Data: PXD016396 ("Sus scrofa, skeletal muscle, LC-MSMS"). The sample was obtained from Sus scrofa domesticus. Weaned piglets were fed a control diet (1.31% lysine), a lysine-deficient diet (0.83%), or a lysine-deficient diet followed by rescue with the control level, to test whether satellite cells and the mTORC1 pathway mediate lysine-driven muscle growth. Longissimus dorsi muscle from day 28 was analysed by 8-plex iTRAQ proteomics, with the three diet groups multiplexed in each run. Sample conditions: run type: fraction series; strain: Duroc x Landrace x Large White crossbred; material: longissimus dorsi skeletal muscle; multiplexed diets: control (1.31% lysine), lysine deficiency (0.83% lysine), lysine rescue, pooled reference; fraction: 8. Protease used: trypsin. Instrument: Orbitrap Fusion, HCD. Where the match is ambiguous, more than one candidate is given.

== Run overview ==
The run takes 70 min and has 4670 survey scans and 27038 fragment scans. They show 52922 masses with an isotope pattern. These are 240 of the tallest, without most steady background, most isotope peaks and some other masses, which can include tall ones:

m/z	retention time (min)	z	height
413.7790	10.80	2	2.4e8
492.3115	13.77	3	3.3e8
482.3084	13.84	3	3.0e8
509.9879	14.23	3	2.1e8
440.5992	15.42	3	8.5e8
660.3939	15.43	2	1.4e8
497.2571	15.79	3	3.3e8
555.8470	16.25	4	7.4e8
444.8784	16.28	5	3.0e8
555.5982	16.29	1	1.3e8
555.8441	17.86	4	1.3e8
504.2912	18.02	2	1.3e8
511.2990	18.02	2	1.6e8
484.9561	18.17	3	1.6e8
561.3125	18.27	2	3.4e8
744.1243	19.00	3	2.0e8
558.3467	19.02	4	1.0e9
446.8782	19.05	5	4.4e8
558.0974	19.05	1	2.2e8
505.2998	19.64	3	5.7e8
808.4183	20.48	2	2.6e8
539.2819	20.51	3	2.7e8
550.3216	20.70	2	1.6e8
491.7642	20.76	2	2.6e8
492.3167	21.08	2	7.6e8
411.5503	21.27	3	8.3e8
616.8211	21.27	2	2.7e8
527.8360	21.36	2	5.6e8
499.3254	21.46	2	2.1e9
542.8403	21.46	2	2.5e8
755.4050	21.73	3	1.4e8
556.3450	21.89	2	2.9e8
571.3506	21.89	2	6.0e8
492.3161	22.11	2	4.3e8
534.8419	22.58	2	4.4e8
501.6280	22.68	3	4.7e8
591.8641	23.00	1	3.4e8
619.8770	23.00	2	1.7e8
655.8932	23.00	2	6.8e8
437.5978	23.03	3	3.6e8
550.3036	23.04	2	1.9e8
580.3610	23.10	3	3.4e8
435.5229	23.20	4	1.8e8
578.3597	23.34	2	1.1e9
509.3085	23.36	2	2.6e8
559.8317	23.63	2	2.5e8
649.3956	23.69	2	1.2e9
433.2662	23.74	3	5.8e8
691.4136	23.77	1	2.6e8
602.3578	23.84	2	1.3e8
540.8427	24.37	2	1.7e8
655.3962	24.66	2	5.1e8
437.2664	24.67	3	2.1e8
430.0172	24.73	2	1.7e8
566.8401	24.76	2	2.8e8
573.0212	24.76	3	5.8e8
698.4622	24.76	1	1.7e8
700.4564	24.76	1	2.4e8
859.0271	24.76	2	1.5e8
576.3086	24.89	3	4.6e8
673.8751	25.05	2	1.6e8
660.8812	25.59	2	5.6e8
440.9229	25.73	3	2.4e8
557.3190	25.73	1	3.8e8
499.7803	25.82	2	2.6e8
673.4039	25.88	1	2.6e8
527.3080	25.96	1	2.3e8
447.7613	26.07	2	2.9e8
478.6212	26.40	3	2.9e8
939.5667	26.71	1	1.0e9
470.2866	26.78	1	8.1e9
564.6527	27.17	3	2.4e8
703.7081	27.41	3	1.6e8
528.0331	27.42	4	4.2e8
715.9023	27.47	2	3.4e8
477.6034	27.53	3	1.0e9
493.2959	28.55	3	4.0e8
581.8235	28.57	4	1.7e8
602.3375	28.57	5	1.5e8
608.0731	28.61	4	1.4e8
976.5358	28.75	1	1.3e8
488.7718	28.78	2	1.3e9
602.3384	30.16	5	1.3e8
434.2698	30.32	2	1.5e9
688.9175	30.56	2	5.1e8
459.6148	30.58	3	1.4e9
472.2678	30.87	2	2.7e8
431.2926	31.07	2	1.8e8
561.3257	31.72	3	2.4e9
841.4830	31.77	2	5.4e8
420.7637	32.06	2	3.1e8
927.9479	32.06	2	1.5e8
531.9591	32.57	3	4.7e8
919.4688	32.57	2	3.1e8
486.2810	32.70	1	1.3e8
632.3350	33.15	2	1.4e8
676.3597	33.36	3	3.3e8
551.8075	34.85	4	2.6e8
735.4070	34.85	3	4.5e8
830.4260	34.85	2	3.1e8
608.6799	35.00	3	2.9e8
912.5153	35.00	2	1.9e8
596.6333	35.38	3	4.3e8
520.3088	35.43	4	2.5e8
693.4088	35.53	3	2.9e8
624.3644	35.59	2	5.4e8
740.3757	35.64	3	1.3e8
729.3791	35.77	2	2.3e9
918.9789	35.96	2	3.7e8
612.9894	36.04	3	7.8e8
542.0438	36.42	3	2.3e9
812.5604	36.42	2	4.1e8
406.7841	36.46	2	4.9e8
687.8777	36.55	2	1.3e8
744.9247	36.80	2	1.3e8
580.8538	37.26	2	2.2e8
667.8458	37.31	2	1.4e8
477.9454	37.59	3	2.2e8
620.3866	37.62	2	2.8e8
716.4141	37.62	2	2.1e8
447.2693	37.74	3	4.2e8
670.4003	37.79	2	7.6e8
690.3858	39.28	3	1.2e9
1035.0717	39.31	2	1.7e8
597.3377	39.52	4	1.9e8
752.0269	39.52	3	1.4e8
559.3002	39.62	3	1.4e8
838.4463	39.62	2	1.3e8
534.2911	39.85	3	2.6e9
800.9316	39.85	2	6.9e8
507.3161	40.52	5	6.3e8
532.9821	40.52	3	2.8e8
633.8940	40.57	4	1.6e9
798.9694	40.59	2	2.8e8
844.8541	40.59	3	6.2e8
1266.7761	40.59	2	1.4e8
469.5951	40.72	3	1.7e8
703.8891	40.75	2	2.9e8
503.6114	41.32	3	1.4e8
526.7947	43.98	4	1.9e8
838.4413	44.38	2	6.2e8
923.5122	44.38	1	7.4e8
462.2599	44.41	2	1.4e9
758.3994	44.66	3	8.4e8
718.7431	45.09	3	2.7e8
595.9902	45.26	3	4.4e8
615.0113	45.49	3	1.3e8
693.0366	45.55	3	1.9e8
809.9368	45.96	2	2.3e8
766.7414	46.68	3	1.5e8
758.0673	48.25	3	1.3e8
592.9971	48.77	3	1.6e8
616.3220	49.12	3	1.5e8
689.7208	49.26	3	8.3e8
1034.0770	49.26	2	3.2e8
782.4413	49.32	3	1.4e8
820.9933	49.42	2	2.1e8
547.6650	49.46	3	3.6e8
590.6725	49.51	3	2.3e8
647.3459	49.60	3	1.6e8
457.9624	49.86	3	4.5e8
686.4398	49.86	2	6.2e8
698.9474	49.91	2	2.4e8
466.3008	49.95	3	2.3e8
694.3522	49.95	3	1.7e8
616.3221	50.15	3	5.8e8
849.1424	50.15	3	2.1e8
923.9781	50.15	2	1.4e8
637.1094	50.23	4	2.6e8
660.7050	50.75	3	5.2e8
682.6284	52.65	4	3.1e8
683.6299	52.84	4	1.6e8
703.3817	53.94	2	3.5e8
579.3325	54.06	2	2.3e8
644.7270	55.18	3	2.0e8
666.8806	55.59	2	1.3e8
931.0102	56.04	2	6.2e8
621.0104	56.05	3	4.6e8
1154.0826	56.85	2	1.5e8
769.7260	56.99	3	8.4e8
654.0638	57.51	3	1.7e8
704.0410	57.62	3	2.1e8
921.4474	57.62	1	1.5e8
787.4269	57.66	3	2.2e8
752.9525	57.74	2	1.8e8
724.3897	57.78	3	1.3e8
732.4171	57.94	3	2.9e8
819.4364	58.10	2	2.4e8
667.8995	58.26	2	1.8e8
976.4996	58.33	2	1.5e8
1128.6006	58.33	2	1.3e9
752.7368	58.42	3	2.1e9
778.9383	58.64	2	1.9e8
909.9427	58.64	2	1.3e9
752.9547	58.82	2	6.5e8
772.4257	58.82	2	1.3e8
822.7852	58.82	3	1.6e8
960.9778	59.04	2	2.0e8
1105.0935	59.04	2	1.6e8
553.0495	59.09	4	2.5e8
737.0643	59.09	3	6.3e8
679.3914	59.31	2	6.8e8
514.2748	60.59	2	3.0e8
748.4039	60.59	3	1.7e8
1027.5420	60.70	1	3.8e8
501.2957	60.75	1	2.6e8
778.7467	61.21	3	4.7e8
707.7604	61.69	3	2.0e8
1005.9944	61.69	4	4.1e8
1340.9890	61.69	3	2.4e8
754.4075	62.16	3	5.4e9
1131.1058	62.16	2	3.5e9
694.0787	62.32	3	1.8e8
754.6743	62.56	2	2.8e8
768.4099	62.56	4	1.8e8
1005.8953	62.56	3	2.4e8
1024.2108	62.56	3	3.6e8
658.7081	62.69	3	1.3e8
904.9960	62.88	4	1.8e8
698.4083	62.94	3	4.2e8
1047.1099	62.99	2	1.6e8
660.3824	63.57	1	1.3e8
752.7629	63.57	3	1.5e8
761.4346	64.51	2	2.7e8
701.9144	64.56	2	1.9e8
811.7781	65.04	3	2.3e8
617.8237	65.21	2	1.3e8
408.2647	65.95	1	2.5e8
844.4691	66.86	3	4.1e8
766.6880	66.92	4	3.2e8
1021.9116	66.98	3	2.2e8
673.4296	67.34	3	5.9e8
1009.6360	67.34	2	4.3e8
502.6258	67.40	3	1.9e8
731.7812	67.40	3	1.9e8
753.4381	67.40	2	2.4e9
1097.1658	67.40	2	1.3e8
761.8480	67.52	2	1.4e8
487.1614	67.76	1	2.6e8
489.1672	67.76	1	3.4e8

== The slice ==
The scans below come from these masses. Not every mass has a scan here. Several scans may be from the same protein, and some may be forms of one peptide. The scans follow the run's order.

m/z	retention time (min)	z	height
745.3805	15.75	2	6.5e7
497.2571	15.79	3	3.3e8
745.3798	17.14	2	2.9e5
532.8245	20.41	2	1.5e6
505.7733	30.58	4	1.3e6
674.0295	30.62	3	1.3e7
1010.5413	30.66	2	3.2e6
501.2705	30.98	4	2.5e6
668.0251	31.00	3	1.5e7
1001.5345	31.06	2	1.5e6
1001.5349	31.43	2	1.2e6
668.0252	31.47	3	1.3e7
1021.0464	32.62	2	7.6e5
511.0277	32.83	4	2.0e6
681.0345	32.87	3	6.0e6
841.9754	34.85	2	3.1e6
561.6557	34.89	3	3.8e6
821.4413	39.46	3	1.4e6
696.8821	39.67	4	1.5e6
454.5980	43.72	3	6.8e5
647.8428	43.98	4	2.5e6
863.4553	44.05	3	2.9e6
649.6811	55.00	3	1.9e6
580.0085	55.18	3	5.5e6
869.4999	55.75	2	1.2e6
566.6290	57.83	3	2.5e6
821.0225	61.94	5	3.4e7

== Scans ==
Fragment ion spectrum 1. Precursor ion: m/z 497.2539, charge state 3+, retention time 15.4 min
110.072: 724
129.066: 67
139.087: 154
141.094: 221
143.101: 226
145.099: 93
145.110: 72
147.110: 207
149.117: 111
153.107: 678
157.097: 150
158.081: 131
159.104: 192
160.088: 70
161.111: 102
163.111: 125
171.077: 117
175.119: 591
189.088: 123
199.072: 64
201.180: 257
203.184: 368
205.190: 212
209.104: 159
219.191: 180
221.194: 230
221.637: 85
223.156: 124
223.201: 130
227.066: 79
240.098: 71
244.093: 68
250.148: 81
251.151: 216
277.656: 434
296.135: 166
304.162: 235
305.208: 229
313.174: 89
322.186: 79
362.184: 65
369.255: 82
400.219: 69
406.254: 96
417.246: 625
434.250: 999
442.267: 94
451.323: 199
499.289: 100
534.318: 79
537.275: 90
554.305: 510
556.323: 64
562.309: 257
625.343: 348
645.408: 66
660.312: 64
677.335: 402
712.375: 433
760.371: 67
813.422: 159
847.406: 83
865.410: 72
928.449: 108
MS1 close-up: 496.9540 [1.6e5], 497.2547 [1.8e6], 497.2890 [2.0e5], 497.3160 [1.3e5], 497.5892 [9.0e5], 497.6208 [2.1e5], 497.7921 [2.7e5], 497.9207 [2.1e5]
Annotation:
175.119	y1 +R
304.162	y2 +E
417.246	y3 +L
554.305	y4 +H
277.656	y4^2
625.343	y5 +A
313.174	y5^2
712.375	y6 +S
813.422	y7 +T
928.449	y8 +D
562.309	b2 +[+304.2054]-EQ
677.335	b3 +D
400.219	y3-17
537.275	y4-17
660.312	b3-17
847.406	b5-18
534.318	a2
171.077	int. TS-18
189.088	int. TS
209.104	int. AH
223.156	int. HL-28
244.093	int. QD
251.151	int. HL
296.135	int. SAH
322.186	int. AHL
110.072	imm(H)
Assignment: [+304.2054]-EQDTSAHLER (99%)
Source protein: Myosin-1 (MYH1, Q9TV61) (or a close relative)

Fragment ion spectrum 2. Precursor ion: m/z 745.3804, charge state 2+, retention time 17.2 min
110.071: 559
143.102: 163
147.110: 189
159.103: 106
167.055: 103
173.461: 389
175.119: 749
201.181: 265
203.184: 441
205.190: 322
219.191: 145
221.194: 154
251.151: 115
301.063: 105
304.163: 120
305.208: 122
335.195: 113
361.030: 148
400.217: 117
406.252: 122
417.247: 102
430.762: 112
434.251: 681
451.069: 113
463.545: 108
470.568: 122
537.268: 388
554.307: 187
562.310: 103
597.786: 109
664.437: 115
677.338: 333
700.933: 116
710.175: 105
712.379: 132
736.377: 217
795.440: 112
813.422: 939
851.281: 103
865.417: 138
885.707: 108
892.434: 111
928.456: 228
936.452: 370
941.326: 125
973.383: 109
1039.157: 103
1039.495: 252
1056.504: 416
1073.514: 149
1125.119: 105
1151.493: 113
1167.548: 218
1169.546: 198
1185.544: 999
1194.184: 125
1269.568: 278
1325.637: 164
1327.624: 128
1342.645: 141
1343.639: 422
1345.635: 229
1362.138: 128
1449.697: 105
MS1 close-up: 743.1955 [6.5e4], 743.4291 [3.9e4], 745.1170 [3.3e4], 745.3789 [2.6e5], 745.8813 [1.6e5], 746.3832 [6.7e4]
The same neutral mass as scan 1, in a different charge state, but 2 min later. Shared peaks include that scan's b3, y1, y2, y3, y4, y6, y7 and y8.
Annotation:
175.119	y1 +R
304.163	y2 +E
417.247	y3 +L
554.307	y4 +H
712.379	y6 +SA
813.422	y7 +T
928.456	y8 +D
1056.504	y9 +Q
434.251	b1 +[+304.2054]-E
562.310	b2 +Q
677.338	b3 +D
865.417	b5 +TS
936.452	b6 +A
1073.514	b7 +H
537.268	b7^2
400.217	y3-17
1039.495	y9-17
736.377	parent-18^2
251.151	int. HL
110.071	imm(H)
Assignment: [+304.2054]-EQDTSAHLER (99%)
Source protein: Myosin-1 (MYH1, Q9TV61) (or a close relative)

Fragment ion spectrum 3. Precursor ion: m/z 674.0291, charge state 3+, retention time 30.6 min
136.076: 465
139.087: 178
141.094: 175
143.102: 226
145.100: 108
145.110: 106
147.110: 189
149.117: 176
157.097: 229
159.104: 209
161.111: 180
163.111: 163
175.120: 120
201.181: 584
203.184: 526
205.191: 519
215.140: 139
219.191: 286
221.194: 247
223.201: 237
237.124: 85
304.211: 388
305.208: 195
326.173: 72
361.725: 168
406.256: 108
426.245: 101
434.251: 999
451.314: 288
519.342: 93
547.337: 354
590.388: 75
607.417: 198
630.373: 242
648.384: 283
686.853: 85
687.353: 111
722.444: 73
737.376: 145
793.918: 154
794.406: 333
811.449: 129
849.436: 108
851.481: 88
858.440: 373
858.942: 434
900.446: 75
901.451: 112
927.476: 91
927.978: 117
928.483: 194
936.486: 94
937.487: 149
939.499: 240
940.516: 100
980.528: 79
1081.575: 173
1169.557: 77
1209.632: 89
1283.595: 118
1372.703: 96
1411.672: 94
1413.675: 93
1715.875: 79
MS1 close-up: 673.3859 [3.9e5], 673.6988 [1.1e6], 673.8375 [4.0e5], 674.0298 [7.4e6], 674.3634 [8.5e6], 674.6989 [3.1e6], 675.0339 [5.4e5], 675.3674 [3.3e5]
Annotation:
451.314	y1 +K[+304.2054]
607.417	y2 +R
304.211	y2^2
722.444	y3 +D
361.725	y3^2
851.481	y4 +E
426.245	y4^2
980.528	y5 +E
1081.575	y6 +T
1209.632	y7 +Q
1372.703	y8 +Y
686.853	y8^2
737.376	y9^2 +T
793.918	y10^2 +L
434.251	b1 +[+304.2054]-E
547.337	b2 +L
648.384	b3 +T
811.449	b4 +Y
939.499	b5 +Q
1413.675	b9
590.388	y2-17
630.373	b3-18
406.256	a1
519.342	a2
215.140	int. LT
136.076	imm(Y)
687.353	y8^2 isotope
Assignment: [+304.2054]-ELTYQTEEDRK[+304.2054] (99%)
Source protein: Myosin-1 (MYH1, Q9TV61) (or a close relative)

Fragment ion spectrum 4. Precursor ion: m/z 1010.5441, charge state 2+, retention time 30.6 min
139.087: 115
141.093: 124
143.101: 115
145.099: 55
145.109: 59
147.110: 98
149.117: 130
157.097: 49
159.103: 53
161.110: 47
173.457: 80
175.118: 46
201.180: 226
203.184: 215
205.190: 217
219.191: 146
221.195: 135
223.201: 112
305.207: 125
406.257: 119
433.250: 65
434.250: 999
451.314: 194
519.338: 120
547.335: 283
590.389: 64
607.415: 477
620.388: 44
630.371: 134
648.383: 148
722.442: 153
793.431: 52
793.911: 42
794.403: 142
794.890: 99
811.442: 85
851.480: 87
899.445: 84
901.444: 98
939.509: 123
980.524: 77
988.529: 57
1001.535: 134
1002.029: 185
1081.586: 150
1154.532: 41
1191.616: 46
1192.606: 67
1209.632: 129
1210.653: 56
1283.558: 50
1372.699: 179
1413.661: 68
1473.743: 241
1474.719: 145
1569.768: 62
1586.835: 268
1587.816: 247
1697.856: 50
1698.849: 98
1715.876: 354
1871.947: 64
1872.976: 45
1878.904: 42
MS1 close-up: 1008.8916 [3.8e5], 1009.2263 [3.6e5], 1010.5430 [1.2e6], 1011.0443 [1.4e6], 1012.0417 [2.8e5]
The same neutral mass as scan 3, at another charge and at about the same time. Recurring here: scan 3's y2, y3, y4, y5, y6, y7, y8 and y10^2.
Annotation:
451.314	y1 +K[+304.2054]
607.415	y2 +R
722.442	y3 +D
851.480	y4 +E
980.524	y5 +E
1081.586	y6 +T
1209.632	y7 +Q
1372.699	y8 +Y
1473.743	y9 +T
1586.835	y10 +L
793.911	y10^2
434.250	b1 +[+304.2054]-E
547.335	b2 +L
648.383	b3 +T
811.442	b4 +Y
939.509	b5 +Q
1413.661	b9
1569.768	b10 +R
590.389	y2-17
1191.616	y7-18
1192.606	y7-17
630.371	b3-18
793.431	b4-18
406.257	a1
519.338	a2
620.388	a3
1001.535	parent-18^2
1002.029	parent-17^2
Assignment: [+304.2054]-ELTYQTEEDRK[+304.2054] (99%)
Source protein: Myosin-1 (MYH1, Q9TV61) (or a close relative)

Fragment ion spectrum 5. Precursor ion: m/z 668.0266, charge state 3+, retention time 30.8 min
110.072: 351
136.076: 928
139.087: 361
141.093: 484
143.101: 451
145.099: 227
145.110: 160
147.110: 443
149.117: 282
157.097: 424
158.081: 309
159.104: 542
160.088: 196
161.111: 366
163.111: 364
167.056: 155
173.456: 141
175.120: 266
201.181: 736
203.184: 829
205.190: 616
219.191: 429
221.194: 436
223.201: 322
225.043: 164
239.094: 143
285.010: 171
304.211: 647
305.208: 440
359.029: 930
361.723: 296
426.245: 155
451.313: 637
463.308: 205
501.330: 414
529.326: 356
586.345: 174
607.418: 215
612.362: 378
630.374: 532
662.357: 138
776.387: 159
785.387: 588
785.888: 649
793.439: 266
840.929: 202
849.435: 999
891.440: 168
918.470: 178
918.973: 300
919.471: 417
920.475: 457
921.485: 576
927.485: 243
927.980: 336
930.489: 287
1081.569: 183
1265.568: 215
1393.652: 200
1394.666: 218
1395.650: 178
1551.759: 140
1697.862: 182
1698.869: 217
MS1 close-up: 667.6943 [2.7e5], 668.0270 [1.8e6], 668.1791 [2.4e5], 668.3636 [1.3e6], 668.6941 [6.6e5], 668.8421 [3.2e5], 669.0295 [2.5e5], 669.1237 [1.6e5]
Relative to scan 3, the neutral mass is about 18.01 Da lighter. Shared peaks include that scan's y1, y2, y2^2, y3^2, y4^2 and y6. Moved by the same mass: that scan's b2 to 529.326, b3 to 630.374, b4 to 793.439, b5 to 921.485, b9 to 1395.650.
Annotation:
451.313	y1 +K[+304.2054]
607.418	y2 +R
304.211	y2^2
361.723	y3^2 +D
426.245	y4^2 +E
1081.569	y6 +TE
529.326	b2 +[+304.2054]-E[-18.0106]L
630.374	b3 +T
793.439	b4 +Y
921.485	b5 +Q
1395.650	b9
1551.759	b10 +R
776.387	b10^2
785.387	y10-17^2
612.362	b3-18
501.330	a2
662.357	parent-17^3
136.076	imm(Y)
785.888	y10-17^2 isotope
Assignment: [+304.2054]-E[-18.0106]LTYQTEEDRK[+304.2054] (85%)
Source protein: Myosin-1 (MYH1, Q9TV61) (or a close relative)

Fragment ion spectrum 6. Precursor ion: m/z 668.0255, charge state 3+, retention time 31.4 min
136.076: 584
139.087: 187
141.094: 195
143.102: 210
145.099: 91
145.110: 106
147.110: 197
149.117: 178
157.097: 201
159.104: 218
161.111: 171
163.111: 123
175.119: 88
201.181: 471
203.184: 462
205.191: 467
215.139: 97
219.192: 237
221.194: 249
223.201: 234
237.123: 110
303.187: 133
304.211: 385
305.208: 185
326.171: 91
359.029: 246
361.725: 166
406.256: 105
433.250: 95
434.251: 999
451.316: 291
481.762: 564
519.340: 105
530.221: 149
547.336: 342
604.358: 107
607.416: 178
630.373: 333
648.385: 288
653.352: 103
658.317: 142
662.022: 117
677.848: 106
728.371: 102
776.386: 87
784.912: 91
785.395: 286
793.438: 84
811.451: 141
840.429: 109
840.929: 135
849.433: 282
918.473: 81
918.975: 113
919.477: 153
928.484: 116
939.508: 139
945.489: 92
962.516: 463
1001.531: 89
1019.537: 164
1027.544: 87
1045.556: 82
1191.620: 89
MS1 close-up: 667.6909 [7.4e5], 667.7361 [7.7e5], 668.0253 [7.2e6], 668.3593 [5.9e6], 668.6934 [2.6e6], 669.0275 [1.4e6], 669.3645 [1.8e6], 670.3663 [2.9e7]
Annotation:
451.316	y1 +K[+304.2054]
607.416	y2 +R
304.211	y2^2
361.725	y3^2 +D
962.516	y5 +E[-18.0106]E
481.762	y5^2
1191.620	y7 +QT
677.848	y8^2 +Y
728.371	y9^2 +T
784.912	y10^2 +L
434.251	b1 +[+304.2054]-E
547.336	b2 +L
648.385	b3 +T
811.451	b4 +Y
939.508	b5 +Q
776.386	b10^2
945.489	y5-17
1045.556	y6-18
630.373	b3-18
793.438	b4-18
406.256	a1
519.340	a2
662.022	parent-18^3
1001.531	parent^2
215.139	int. LT
136.076	imm(Y)
Assignment: [+304.2054]-ELTYQTE[-18.0106]EDRK[+304.2054] (40%); or [+304.2054]-ELTYQTEE[-18.0106]DRK[+304.2054] (40%); or [+304.2054]-ELTYQTEED[-18.0106]RK[+304.2054] (10%)
Same sequence; the site is what is uncertain.
Source protein: Myosin-1 (MYH1, Q9TV61) (or a close relative)

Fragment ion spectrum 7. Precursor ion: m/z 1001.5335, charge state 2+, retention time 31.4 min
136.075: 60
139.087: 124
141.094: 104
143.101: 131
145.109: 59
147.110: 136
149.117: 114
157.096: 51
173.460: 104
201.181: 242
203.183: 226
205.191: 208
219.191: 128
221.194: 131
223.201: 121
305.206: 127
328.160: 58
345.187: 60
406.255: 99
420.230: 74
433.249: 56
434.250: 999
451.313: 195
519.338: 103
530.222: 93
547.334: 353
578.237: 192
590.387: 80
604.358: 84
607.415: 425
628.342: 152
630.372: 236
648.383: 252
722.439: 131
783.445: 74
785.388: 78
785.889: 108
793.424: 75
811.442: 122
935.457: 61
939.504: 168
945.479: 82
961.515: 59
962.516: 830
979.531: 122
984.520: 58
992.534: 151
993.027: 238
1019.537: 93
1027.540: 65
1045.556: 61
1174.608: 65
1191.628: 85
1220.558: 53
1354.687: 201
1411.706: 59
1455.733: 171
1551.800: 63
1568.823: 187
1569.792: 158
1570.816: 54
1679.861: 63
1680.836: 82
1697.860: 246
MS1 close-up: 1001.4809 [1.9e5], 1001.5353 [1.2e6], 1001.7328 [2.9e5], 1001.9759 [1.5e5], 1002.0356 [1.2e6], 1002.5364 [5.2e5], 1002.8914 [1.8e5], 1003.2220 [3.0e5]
Annotation:
451.313	y1 +K[+304.2054]
607.415	y2 +R
722.439	y3 +D
962.516	y5 +E[-18.0106]E
1191.628	y7 +QT
1354.687	y8 +Y
1455.733	y9 +T
1568.823	y10 +L
434.250	b1 +[+304.2054]-E
547.334	b2 +L
648.383	b3 +T
811.442	b4 +Y
939.504	b5 +Q
590.387	y2-17
945.479	y5-17
1045.556	y6-18
1174.608	y7-17
1551.800	y10-17
630.372	b3-18
793.424	b4-18
406.255	a1
519.338	a2
992.534	parent-18^2
993.027	parent-17^2
136.075	imm(Y)
Assignment: [+304.2054]-ELTYQTE[-18.0106]EDRK[+304.2054] (40%); or [+304.2054]-ELTYQTEE[-18.0106]DRK[+304.2054] (40%)
Same sequence; the site is what is uncertain.
Source protein: Myosin-1 (MYH1, Q9TV61) (or a close relative)

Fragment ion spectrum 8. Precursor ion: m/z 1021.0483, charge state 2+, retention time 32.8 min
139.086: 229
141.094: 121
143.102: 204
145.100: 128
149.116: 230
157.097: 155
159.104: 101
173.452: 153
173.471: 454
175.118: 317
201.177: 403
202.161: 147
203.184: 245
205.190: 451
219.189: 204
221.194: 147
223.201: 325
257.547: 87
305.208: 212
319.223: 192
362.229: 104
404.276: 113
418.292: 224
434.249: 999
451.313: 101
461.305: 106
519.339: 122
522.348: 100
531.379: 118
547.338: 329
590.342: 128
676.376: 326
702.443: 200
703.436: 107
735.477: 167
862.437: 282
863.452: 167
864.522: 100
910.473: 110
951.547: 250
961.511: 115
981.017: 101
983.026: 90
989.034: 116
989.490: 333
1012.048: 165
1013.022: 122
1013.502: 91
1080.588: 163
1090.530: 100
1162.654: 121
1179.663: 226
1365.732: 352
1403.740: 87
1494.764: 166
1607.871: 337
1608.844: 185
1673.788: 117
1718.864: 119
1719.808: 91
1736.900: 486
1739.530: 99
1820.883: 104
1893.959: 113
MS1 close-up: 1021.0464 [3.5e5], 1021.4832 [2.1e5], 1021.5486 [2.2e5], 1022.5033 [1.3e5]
Annotation:
175.118	y1 +R
735.477	y3 +QK[+304.2054]
864.522	y4 +E
951.547	y5 +S
1080.588	y6 +E
1179.663	y7 +V
590.342	y7^2
1365.732	y9 +GE
1494.764	y10 +E
1607.871	y11 +L
434.249	b1 +[+304.2054]-E
547.338	b2 +L
676.376	b3 +E
862.437	b5 +GE
961.511	b6 +V
1162.654	y7-17
519.339	a2
1012.048	parent-18^2
Assignment: [+304.2054]-ELEGEVESEQK[+304.2054]R (99%)
Source protein: Myosin-1 (MYH1, Q9TV61) (or a close relative)

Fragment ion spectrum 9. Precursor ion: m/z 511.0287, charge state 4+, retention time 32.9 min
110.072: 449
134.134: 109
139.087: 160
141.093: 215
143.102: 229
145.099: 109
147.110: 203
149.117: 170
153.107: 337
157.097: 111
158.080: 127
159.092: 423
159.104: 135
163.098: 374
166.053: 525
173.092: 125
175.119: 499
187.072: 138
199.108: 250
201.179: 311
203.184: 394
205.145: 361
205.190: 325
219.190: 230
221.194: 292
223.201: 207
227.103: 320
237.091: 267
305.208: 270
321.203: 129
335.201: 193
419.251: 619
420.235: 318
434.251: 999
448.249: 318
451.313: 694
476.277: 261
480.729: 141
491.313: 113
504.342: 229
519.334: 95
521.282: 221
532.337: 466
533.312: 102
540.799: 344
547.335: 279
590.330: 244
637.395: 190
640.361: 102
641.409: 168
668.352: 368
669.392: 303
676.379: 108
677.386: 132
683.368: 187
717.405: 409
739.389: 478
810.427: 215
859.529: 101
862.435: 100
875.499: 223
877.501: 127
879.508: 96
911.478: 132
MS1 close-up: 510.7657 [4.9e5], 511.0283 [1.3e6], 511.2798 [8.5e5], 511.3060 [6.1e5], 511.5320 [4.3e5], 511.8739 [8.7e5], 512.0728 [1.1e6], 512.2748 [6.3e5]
The same neutral mass as scan 8, at another charge and at about the same time. Recurring here: that scan's b1, b2, b3, b5, y1 and y7^2.
Annotation:
175.119	y1 +R
476.277	y5^2
540.799	y6^2 +E
590.330	y7^2 +V
683.368	y9^2 +GE
434.251	b1 +[+304.2054]-E
547.335	b2 +L
676.379	b3 +E
862.435	b5 +GE
739.389	y10-17^2
519.334	a2
Assignment: [+304.2054]-ELEGEVESEQK[+304.2054]R (99%)
Source protein: Myosin-1 (MYH1, Q9TV61) (or a close relative)

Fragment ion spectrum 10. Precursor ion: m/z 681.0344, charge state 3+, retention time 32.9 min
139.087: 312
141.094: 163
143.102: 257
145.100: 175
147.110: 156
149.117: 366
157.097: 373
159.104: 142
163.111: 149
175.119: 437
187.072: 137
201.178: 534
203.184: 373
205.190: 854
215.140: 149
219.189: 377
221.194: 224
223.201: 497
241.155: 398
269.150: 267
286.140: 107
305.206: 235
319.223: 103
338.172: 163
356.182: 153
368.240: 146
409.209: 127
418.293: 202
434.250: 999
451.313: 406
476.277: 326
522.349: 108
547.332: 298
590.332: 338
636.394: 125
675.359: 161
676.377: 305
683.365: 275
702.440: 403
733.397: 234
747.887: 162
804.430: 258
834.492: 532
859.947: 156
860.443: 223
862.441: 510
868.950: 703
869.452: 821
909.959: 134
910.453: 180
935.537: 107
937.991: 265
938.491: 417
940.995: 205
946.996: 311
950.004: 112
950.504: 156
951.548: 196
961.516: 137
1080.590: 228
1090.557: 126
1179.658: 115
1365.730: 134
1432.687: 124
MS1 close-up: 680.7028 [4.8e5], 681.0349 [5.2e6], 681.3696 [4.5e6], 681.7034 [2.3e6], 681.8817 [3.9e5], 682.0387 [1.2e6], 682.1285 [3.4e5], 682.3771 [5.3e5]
The same neutral mass as scan 8, at another charge and at about the same time. The peaks in common include that scan's b5, b6, y1, y5, y6, y7, y7^2 and y9.
Annotation:
175.119	y1 +R
368.240	y3^2 +QK[+304.2054]
951.548	y5 +SE
476.277	y5^2
1080.590	y6 +E
1179.658	y7 +V
590.332	y7^2
1365.730	y9 +GE
683.365	y9^2
747.887	y10^2 +E
804.430	y11^2 +L
434.250	b1 +[+304.2054]-E
547.332	b2 +L
676.377	b3 +E
733.397	b4 +G
862.441	b5 +E
961.516	b6 +V
1090.557	b7 +E
675.359	parent-17^3
286.140	int. GEV
Assignment: [+304.2054]-ELEGEVESEQK[+304.2054]R (99%)
Source protein: Myosin-1 (MYH1, Q9TV61) (or a close relative)

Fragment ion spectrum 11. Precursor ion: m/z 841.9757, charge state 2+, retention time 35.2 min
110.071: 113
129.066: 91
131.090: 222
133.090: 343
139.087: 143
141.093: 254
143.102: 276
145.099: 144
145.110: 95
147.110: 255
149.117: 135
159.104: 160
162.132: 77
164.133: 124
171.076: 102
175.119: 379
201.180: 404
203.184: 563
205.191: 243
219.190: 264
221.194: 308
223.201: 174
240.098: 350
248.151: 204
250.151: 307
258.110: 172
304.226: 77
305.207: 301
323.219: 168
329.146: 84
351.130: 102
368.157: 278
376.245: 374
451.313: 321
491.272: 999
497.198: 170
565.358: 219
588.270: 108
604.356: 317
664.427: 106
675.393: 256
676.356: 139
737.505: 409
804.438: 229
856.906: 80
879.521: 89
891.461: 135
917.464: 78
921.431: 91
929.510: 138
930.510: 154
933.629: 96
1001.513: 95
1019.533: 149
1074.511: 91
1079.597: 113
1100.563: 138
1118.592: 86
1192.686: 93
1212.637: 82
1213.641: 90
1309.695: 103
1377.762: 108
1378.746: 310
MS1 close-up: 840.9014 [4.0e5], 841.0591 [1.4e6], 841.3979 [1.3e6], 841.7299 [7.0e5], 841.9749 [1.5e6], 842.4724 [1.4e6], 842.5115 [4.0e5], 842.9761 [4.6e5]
Annotation:
451.313	y1 +K[+304.2054]
565.358	y2 +N
664.427	y3 +V
879.521	y5 +SQ
1079.597	y7 +AE
1192.686	y8 +I
376.245	b1 +[+304.2054]-A
491.272	b2 +D
604.356	b3 +I
675.393	b4 +A
804.438	b5 +E
891.461	b6 +S
1019.533	b7 +Q
1118.592	b8 +V
1001.513	b7-18
1100.563	b8-18
Assignment: [+304.2054]-ADIAESQVNK[+304.2054] (99%)
Source protein: Myosin-1 (MYH1, Q9TV61) (or a close relative)

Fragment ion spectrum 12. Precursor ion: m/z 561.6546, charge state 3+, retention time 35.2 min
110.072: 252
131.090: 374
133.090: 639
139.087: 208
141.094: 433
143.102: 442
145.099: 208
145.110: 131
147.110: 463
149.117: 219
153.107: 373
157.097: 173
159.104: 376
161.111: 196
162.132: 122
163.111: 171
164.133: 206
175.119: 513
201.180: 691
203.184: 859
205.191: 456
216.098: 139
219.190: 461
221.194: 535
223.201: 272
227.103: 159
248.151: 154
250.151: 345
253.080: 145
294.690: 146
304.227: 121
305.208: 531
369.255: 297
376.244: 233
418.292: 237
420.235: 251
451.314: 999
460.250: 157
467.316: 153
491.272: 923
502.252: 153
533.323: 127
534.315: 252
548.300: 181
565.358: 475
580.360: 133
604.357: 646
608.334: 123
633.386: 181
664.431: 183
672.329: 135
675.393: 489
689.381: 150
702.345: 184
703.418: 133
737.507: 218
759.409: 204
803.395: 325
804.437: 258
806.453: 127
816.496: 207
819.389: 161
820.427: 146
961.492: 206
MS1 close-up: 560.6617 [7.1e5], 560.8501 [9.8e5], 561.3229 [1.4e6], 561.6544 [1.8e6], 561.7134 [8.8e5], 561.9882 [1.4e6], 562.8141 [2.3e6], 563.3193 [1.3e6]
Same neutral mass as scan 11, in a different charge state and at about the same time. The peaks in common include that scan's b1, b2, b3, b4, b5, y1, y2 and y3.
Annotation:
451.314	y1 +K[+304.2054]
565.358	y2 +N
664.431	y3 +V
376.244	b1 +[+304.2054]-A
491.272	b2 +D
604.357	b3 +I
675.393	b4 +A
804.437	b5 +E
Assignment: [+304.2054]-ADIAESQVNK[+304.2054] (99%)
Source protein: Myosin-1 (MYH1, Q9TV61) (or a close relative)

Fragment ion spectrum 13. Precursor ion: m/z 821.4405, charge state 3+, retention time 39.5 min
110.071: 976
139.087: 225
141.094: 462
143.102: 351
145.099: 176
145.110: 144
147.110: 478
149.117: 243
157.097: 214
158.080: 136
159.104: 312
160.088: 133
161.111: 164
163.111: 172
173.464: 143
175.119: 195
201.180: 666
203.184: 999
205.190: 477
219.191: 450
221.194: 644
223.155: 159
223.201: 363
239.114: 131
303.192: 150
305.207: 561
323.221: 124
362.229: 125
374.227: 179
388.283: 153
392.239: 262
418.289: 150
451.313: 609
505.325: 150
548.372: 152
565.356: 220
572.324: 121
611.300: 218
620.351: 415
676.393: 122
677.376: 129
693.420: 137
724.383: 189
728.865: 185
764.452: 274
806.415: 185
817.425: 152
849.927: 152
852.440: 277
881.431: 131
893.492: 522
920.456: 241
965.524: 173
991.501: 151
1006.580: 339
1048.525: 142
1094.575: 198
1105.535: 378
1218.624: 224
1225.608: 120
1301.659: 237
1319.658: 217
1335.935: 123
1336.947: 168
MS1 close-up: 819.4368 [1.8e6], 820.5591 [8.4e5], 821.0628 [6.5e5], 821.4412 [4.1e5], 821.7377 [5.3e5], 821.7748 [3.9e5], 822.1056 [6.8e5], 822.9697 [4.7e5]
Annotation:
451.313	y1 +K[+304.2054]
565.356	y2 +N
693.420	y3 +Q
764.452	y4 +A
893.492	y5 +E
1006.580	y6 +I
572.324	y7^2 +H
392.239	b1 +[+304.2054]-S
505.325	b2 +I
620.351	b3 +D
677.376	b4 +G
806.415	b5 +E
920.456	b6 +N
991.501	b7 +A
1048.525	b8 +G
1105.535	b9 +G
1218.624	b10 +L
1319.658	b11 +T
728.865	b12^2 +H
849.927	b14^2 +IE
676.393	y3-17
1301.659	b11-18
110.071	imm(H)
Assignment: [+304.2054]-SIDGENAGGLTHIEAQNK[+304.2054] (99%)
Source protein: PDZ and LIM domain 7 (PDLIM7, A0A287B9H3)

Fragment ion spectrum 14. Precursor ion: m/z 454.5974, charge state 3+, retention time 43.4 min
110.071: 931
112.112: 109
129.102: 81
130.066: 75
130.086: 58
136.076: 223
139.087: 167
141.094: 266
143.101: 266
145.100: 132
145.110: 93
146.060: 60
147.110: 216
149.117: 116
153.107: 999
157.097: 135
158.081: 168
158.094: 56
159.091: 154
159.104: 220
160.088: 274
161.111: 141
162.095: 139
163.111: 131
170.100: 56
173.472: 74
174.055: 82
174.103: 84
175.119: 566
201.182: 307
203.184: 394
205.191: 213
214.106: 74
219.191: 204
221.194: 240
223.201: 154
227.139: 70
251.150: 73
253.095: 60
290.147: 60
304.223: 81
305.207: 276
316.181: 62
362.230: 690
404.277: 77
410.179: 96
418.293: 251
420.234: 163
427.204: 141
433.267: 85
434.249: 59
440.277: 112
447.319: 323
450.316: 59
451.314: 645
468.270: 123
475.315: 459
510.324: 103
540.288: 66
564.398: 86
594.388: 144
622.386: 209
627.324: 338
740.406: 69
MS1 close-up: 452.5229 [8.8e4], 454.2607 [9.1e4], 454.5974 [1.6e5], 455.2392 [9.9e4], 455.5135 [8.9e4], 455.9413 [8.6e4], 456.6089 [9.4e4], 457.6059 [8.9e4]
Annotation:
175.119	y1 +R
290.147	y2 +D
427.204	y3 +H
214.106	y3^2
540.288	y4 +I
627.324	y5 +S
740.406	y6 +I
362.230	b1 +[+304.2054]-G
475.315	b2 +L
622.386	b3 +F
158.094	y1-17
410.179	y3-17
447.319	a2
594.388	a3
110.071	imm(H)
Assignment: [+304.2054]-GLFISIHDR (99%)
Source protein: NADP-dependent malic enzyme (ME1, Q29558)

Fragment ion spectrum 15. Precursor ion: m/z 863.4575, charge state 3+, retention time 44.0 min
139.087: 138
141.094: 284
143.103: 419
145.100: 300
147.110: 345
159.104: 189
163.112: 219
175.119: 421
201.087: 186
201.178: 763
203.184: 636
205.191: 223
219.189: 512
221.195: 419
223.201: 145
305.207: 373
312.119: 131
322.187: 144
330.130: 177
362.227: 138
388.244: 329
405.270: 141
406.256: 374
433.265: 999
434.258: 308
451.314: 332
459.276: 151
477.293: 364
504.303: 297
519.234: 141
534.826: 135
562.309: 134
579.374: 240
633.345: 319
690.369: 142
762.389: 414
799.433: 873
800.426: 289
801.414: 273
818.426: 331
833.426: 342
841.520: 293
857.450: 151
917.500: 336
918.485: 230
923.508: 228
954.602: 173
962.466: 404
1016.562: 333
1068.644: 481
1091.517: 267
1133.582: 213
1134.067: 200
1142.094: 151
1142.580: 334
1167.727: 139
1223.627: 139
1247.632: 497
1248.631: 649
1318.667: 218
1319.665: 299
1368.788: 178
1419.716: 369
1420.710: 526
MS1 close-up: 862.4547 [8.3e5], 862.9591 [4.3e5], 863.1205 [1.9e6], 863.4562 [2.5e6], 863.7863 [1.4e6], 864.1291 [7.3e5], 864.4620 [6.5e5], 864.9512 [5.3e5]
Annotation:
175.119	y1 +R
322.187	y2 +F
841.520	y4 +SK[+304.2054]
954.602	y5 +L
1068.644	y6 +N
534.826	y6^2
1167.727	y7 +V
1368.788	y9 +SN
433.265	b1 +[+304.2054]-Q
504.303	b2 +A
633.345	b3 +E
762.389	b4 +E
833.426	b5 +A
962.466	b6 +E
1091.517	b7 +E
1133.582	b15^2
405.270	a1
857.450	parent-17^3
312.119	int. AEE-18
330.130	int. AEE
Assignment: [+304.2054]-QAEEAEEQSNVNLSK[+304.2054]FR selected as M+1 (98%)
Source protein: Myosin-1 (MYH1, Q9TV61) (or a close relative)

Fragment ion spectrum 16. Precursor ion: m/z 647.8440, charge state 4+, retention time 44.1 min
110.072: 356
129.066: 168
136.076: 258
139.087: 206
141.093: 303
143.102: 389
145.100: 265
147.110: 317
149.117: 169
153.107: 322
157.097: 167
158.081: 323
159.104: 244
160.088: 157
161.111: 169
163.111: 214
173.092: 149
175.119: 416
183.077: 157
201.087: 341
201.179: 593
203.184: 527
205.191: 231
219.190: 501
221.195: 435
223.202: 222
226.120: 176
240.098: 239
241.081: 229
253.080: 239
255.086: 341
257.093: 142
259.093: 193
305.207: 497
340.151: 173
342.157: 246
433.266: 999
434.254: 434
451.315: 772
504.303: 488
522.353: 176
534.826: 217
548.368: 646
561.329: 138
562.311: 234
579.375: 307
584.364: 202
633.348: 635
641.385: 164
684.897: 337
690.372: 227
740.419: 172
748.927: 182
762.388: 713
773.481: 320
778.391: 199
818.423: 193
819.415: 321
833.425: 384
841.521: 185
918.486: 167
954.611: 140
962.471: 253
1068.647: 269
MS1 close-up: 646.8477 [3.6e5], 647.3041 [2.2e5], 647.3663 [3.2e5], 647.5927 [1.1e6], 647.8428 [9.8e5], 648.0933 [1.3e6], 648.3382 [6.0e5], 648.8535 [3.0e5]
Annotation:
175.119	y1 +R
841.521	y4 +SK[+304.2054]F
954.611	y5 +L
1068.647	y6 +N
534.826	y6^2
584.364	y7^2 +V
641.385	y8^2 +N
684.897	y9^2 +S
748.927	y10^2 +Q
433.266	b1 +[+304.2054]-Q
504.303	b2 +A
633.348	b3 +E
762.388	b4 +E
833.425	b5 +A
962.471	b6 +E
740.419	y10-17^2
Assignment: [+304.2054]-QAEEAEEQSNVNLSK[+304.2054]FR selected as M+1 (99%)
Source protein: Myosin-1 (MYH1, Q9TV61) (or a close relative)

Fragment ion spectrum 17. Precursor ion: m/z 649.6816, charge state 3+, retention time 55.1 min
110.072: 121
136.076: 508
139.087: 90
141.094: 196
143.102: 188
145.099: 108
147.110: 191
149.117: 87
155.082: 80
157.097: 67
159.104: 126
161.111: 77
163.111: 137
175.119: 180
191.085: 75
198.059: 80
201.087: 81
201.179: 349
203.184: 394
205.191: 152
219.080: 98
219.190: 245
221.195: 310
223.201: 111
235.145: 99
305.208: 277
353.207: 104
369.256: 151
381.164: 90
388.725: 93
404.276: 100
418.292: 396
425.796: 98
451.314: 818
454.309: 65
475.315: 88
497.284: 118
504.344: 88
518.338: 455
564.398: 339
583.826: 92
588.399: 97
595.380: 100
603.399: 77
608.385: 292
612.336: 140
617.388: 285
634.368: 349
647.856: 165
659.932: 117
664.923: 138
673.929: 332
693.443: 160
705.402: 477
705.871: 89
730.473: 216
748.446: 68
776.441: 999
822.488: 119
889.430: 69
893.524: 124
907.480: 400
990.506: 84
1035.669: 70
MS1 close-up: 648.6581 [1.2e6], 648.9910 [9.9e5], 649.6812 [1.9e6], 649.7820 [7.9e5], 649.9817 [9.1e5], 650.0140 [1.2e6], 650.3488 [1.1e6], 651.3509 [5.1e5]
Annotation:
451.314	y1 +K[+304.2054]
564.398	y2 +L
693.443	y3 +E
822.488	y4 +E
893.524	y5 +A
418.292	b1 +[+304.2054]-I
634.368	b3 +TD
705.402	b4 +A
776.441	b5 +A
907.480	b6 +M
748.446	a5
Assignment: [+304.2054]-ITDAAMM[+15.9949]AEELK[+304.2054] (98%)
Source protein: Myosin-1 (MYH1, Q9TV61) (or a close relative)

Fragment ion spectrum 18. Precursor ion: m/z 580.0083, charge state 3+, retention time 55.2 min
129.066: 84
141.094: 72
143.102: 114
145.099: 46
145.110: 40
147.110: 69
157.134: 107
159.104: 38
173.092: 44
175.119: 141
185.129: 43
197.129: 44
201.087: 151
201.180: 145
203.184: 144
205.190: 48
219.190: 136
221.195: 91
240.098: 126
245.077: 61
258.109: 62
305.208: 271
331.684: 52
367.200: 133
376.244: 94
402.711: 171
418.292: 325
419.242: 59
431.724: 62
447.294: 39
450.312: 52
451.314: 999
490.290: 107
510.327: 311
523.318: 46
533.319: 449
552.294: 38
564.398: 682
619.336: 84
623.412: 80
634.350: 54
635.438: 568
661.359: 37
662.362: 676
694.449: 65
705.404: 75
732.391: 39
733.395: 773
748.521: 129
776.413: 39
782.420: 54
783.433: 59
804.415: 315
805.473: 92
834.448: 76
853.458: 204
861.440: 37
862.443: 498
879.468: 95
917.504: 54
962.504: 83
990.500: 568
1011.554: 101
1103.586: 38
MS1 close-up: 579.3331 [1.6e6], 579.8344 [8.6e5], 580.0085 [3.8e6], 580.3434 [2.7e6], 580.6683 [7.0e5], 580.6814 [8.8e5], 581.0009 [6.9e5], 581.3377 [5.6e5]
Annotation:
451.314	y1 +K[+304.2054]
564.398	y2 +L
635.438	y3 +A
748.521	y4 +L
418.292	b1 +[+304.2054]-L
533.319	b2 +D
662.362	b3 +E
733.395	b4 +A
862.443	b5 +E
990.500	b6 +Q
1103.586	b7 +L
705.404	a4
834.448	a5
962.504	a6
157.134	int. LA-28
173.092	int. EA-28
185.129	int. LA
201.087	int. EA
240.098	int. EQ-18
245.077	int. DE
258.109	int. EQ
Assignment: [+304.2054]-LDEAEQLALK[+304.2054] (40%); or [+304.2054]-LDEAEQIALK[+304.2054] (40%); or [+304.2054]-VEEAEQLALK[+304.2054] (15%)
Source protein: Myosin-1 (MYH1, Q9TV61) (or a close relative)

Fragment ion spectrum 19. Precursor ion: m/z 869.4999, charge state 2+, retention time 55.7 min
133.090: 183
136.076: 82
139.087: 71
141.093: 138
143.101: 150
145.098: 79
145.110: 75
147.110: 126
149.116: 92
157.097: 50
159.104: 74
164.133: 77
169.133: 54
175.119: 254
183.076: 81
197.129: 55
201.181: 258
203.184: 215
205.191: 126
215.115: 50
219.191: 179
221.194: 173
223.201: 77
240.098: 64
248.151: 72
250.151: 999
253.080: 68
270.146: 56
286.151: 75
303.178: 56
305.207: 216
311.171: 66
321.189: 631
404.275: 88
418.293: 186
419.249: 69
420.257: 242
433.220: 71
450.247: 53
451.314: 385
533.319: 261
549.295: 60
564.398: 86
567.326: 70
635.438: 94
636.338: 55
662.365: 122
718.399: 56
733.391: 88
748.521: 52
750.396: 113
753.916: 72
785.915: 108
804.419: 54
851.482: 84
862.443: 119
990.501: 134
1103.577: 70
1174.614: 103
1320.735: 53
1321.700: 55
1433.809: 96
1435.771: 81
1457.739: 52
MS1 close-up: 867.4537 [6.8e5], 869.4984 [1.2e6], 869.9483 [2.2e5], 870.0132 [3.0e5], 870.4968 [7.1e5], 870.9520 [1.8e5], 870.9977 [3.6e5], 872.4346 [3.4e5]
Annotation:
451.314	y1 +K[+304.2054]
564.398	y2 +L
635.438	y3 +A
748.521	y4 +L
1320.735	y9
418.293	b1 +[+304.2054]-L
533.319	b2 +D
662.365	b3 +E
733.391	b4 +A
862.443	b5 +E
990.501	b6 +Q
1103.577	b7 +L
1174.614	b8 +A
Assignment: [+304.2054]-LDEAEQLALK[+304.2054] (45%); or [+304.2054]-LDEAEQIALK[+304.2054] (45%)
The I/L forms fit the peaks equally well.
Source protein: Myosin-1 (MYH1, Q9TV61) (or a close relative)

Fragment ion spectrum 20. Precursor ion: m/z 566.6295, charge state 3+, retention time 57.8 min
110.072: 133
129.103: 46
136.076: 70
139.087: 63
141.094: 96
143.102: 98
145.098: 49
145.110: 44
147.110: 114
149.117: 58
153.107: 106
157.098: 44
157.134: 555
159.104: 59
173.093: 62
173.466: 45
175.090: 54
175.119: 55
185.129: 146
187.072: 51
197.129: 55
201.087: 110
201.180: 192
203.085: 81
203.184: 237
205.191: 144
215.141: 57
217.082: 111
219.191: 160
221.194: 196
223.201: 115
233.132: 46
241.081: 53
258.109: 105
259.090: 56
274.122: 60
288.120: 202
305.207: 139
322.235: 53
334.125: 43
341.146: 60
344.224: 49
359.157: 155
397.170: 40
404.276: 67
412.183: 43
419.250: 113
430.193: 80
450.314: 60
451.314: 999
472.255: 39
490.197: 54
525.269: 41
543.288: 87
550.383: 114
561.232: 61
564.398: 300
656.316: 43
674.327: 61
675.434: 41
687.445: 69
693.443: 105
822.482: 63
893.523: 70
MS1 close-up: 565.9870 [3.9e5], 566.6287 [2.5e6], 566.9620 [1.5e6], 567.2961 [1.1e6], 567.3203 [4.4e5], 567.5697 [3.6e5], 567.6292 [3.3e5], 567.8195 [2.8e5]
Against scan 17, this peptide measures about 249.16 Da lighter. Shared peaks include that scan's y1, y2, y3, y4 and y5.
Annotation:
451.314	y1 +K[+304.2054]
564.398	y2 +L
693.443	y3 +E
822.482	y4 +E
893.523	y5 +A
185.129	b2 +AI
674.327	b7
675.434	y3-18
525.269	b6-18
656.316	b7-18
157.134	a2
258.109	int. DAA
274.122	int. AAM
288.120	int. TDA
334.125	int. AMM
359.157	int. TDAA
Assignment: AITDAAMMAEELK[+304.2054] (99%)
Source protein: Myosin-1 (MYH1, Q9TV61) (or a close relative)

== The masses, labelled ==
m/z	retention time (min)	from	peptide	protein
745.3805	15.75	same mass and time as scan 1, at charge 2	[+304.2054]-EQDTSAHLER	MYH1 (or a close relative)
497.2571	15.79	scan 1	[+304.2054]-EQDTSAHLER	MYH1 (or a close relative)
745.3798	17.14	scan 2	[+304.2054]-EQDTSAHLER	MYH1 (or a close relative)
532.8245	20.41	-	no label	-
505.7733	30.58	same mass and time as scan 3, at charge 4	[+304.2054]-ELTYQTEEDRK[+304.2054]	MYH1 (or a close relative)
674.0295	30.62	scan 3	[+304.2054]-ELTYQTEEDRK[+304.2054]	MYH1 (or a close relative)
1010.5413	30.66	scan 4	[+304.2054]-ELTYQTEEDRK[+304.2054]	MYH1 (or a close relative)
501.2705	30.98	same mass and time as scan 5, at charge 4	[+304.2054]-E[-18.0106]LTYQTEEDRK[+304.2054]	MYH1 (or a close relative)
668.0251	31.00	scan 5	[+304.2054]-E[-18.0106]LTYQTEEDRK[+304.2054]	MYH1 (or a close relative)
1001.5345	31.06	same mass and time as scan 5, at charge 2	[+304.2054]-E[-18.0106]LTYQTEEDRK[+304.2054]	MYH1 (or a close relative)
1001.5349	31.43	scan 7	[+304.2054]-ELTYQTE[-18.0106]EDRK[+304.2054] (site uncertain)	MYH1 (or a close relative)
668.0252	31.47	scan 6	[+304.2054]-ELTYQTE[-18.0106]EDRK[+304.2054] (site uncertain)	MYH1 (or a close relative)
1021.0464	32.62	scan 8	[+304.2054]-ELEGEVESEQK[+304.2054]R	MYH1 (or a close relative)
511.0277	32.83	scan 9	[+304.2054]-ELEGEVESEQK[+304.2054]R	MYH1 (or a close relative)
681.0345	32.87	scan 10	[+304.2054]-ELEGEVESEQK[+304.2054]R	MYH1 (or a close relative)
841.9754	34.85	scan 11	[+304.2054]-ADIAESQVNK[+304.2054]	MYH1 (or a close relative)
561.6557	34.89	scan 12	[+304.2054]-ADIAESQVNK[+304.2054]	MYH1 (or a close relative)
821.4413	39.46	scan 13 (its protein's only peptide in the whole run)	[+304.2054]-SIDGENAGGLTHIEAQNK[+304.2054]	PDLIM7 (rests on one peptide)
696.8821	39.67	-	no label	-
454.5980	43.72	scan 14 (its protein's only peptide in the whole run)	[+304.2054]-GLFISIHDR	ME1 (rests on one peptide)
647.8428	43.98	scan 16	[+304.2054]-QAEEAEEQSNVNLSK[+304.2054]FR selected as M+1	MYH1 (or a close relative)
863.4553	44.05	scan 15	[+304.2054]-QAEEAEEQSNVNLSK[+304.2054]FR selected as M+1	MYH1 (or a close relative)
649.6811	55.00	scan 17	[+304.2054]-ITDAAMM[+15.9949]AEELK[+304.2054]	MYH1 (or a close relative)
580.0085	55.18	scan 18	[+304.2054]-LDEAEQLALK[+304.2054] (I or L uncertain)	MYH1 (or a close relative)
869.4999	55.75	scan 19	[+304.2054]-LDEAEQLALK[+304.2054] (I or L uncertain)	MYH1 (or a close relative)
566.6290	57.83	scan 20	AITDAAMMAEELK[+304.2054]	MYH1 (or a close relative)
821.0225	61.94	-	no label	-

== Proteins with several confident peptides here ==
- Scans 1, 2, 3, 4, 5, 6, 7, 8, 9, 10, 11, 12, 15, 16, 17, 18, 19 and 20: 8 peptides of Myosin-1 (MYH1, Q9TV61). These scans cover residues 1762-1774, 1776-1785, 1801-1810, 1825-1836, 1853-1863, 1885-1901 and 1914-1923 of its 1939 residues. Each could also come from a close relative.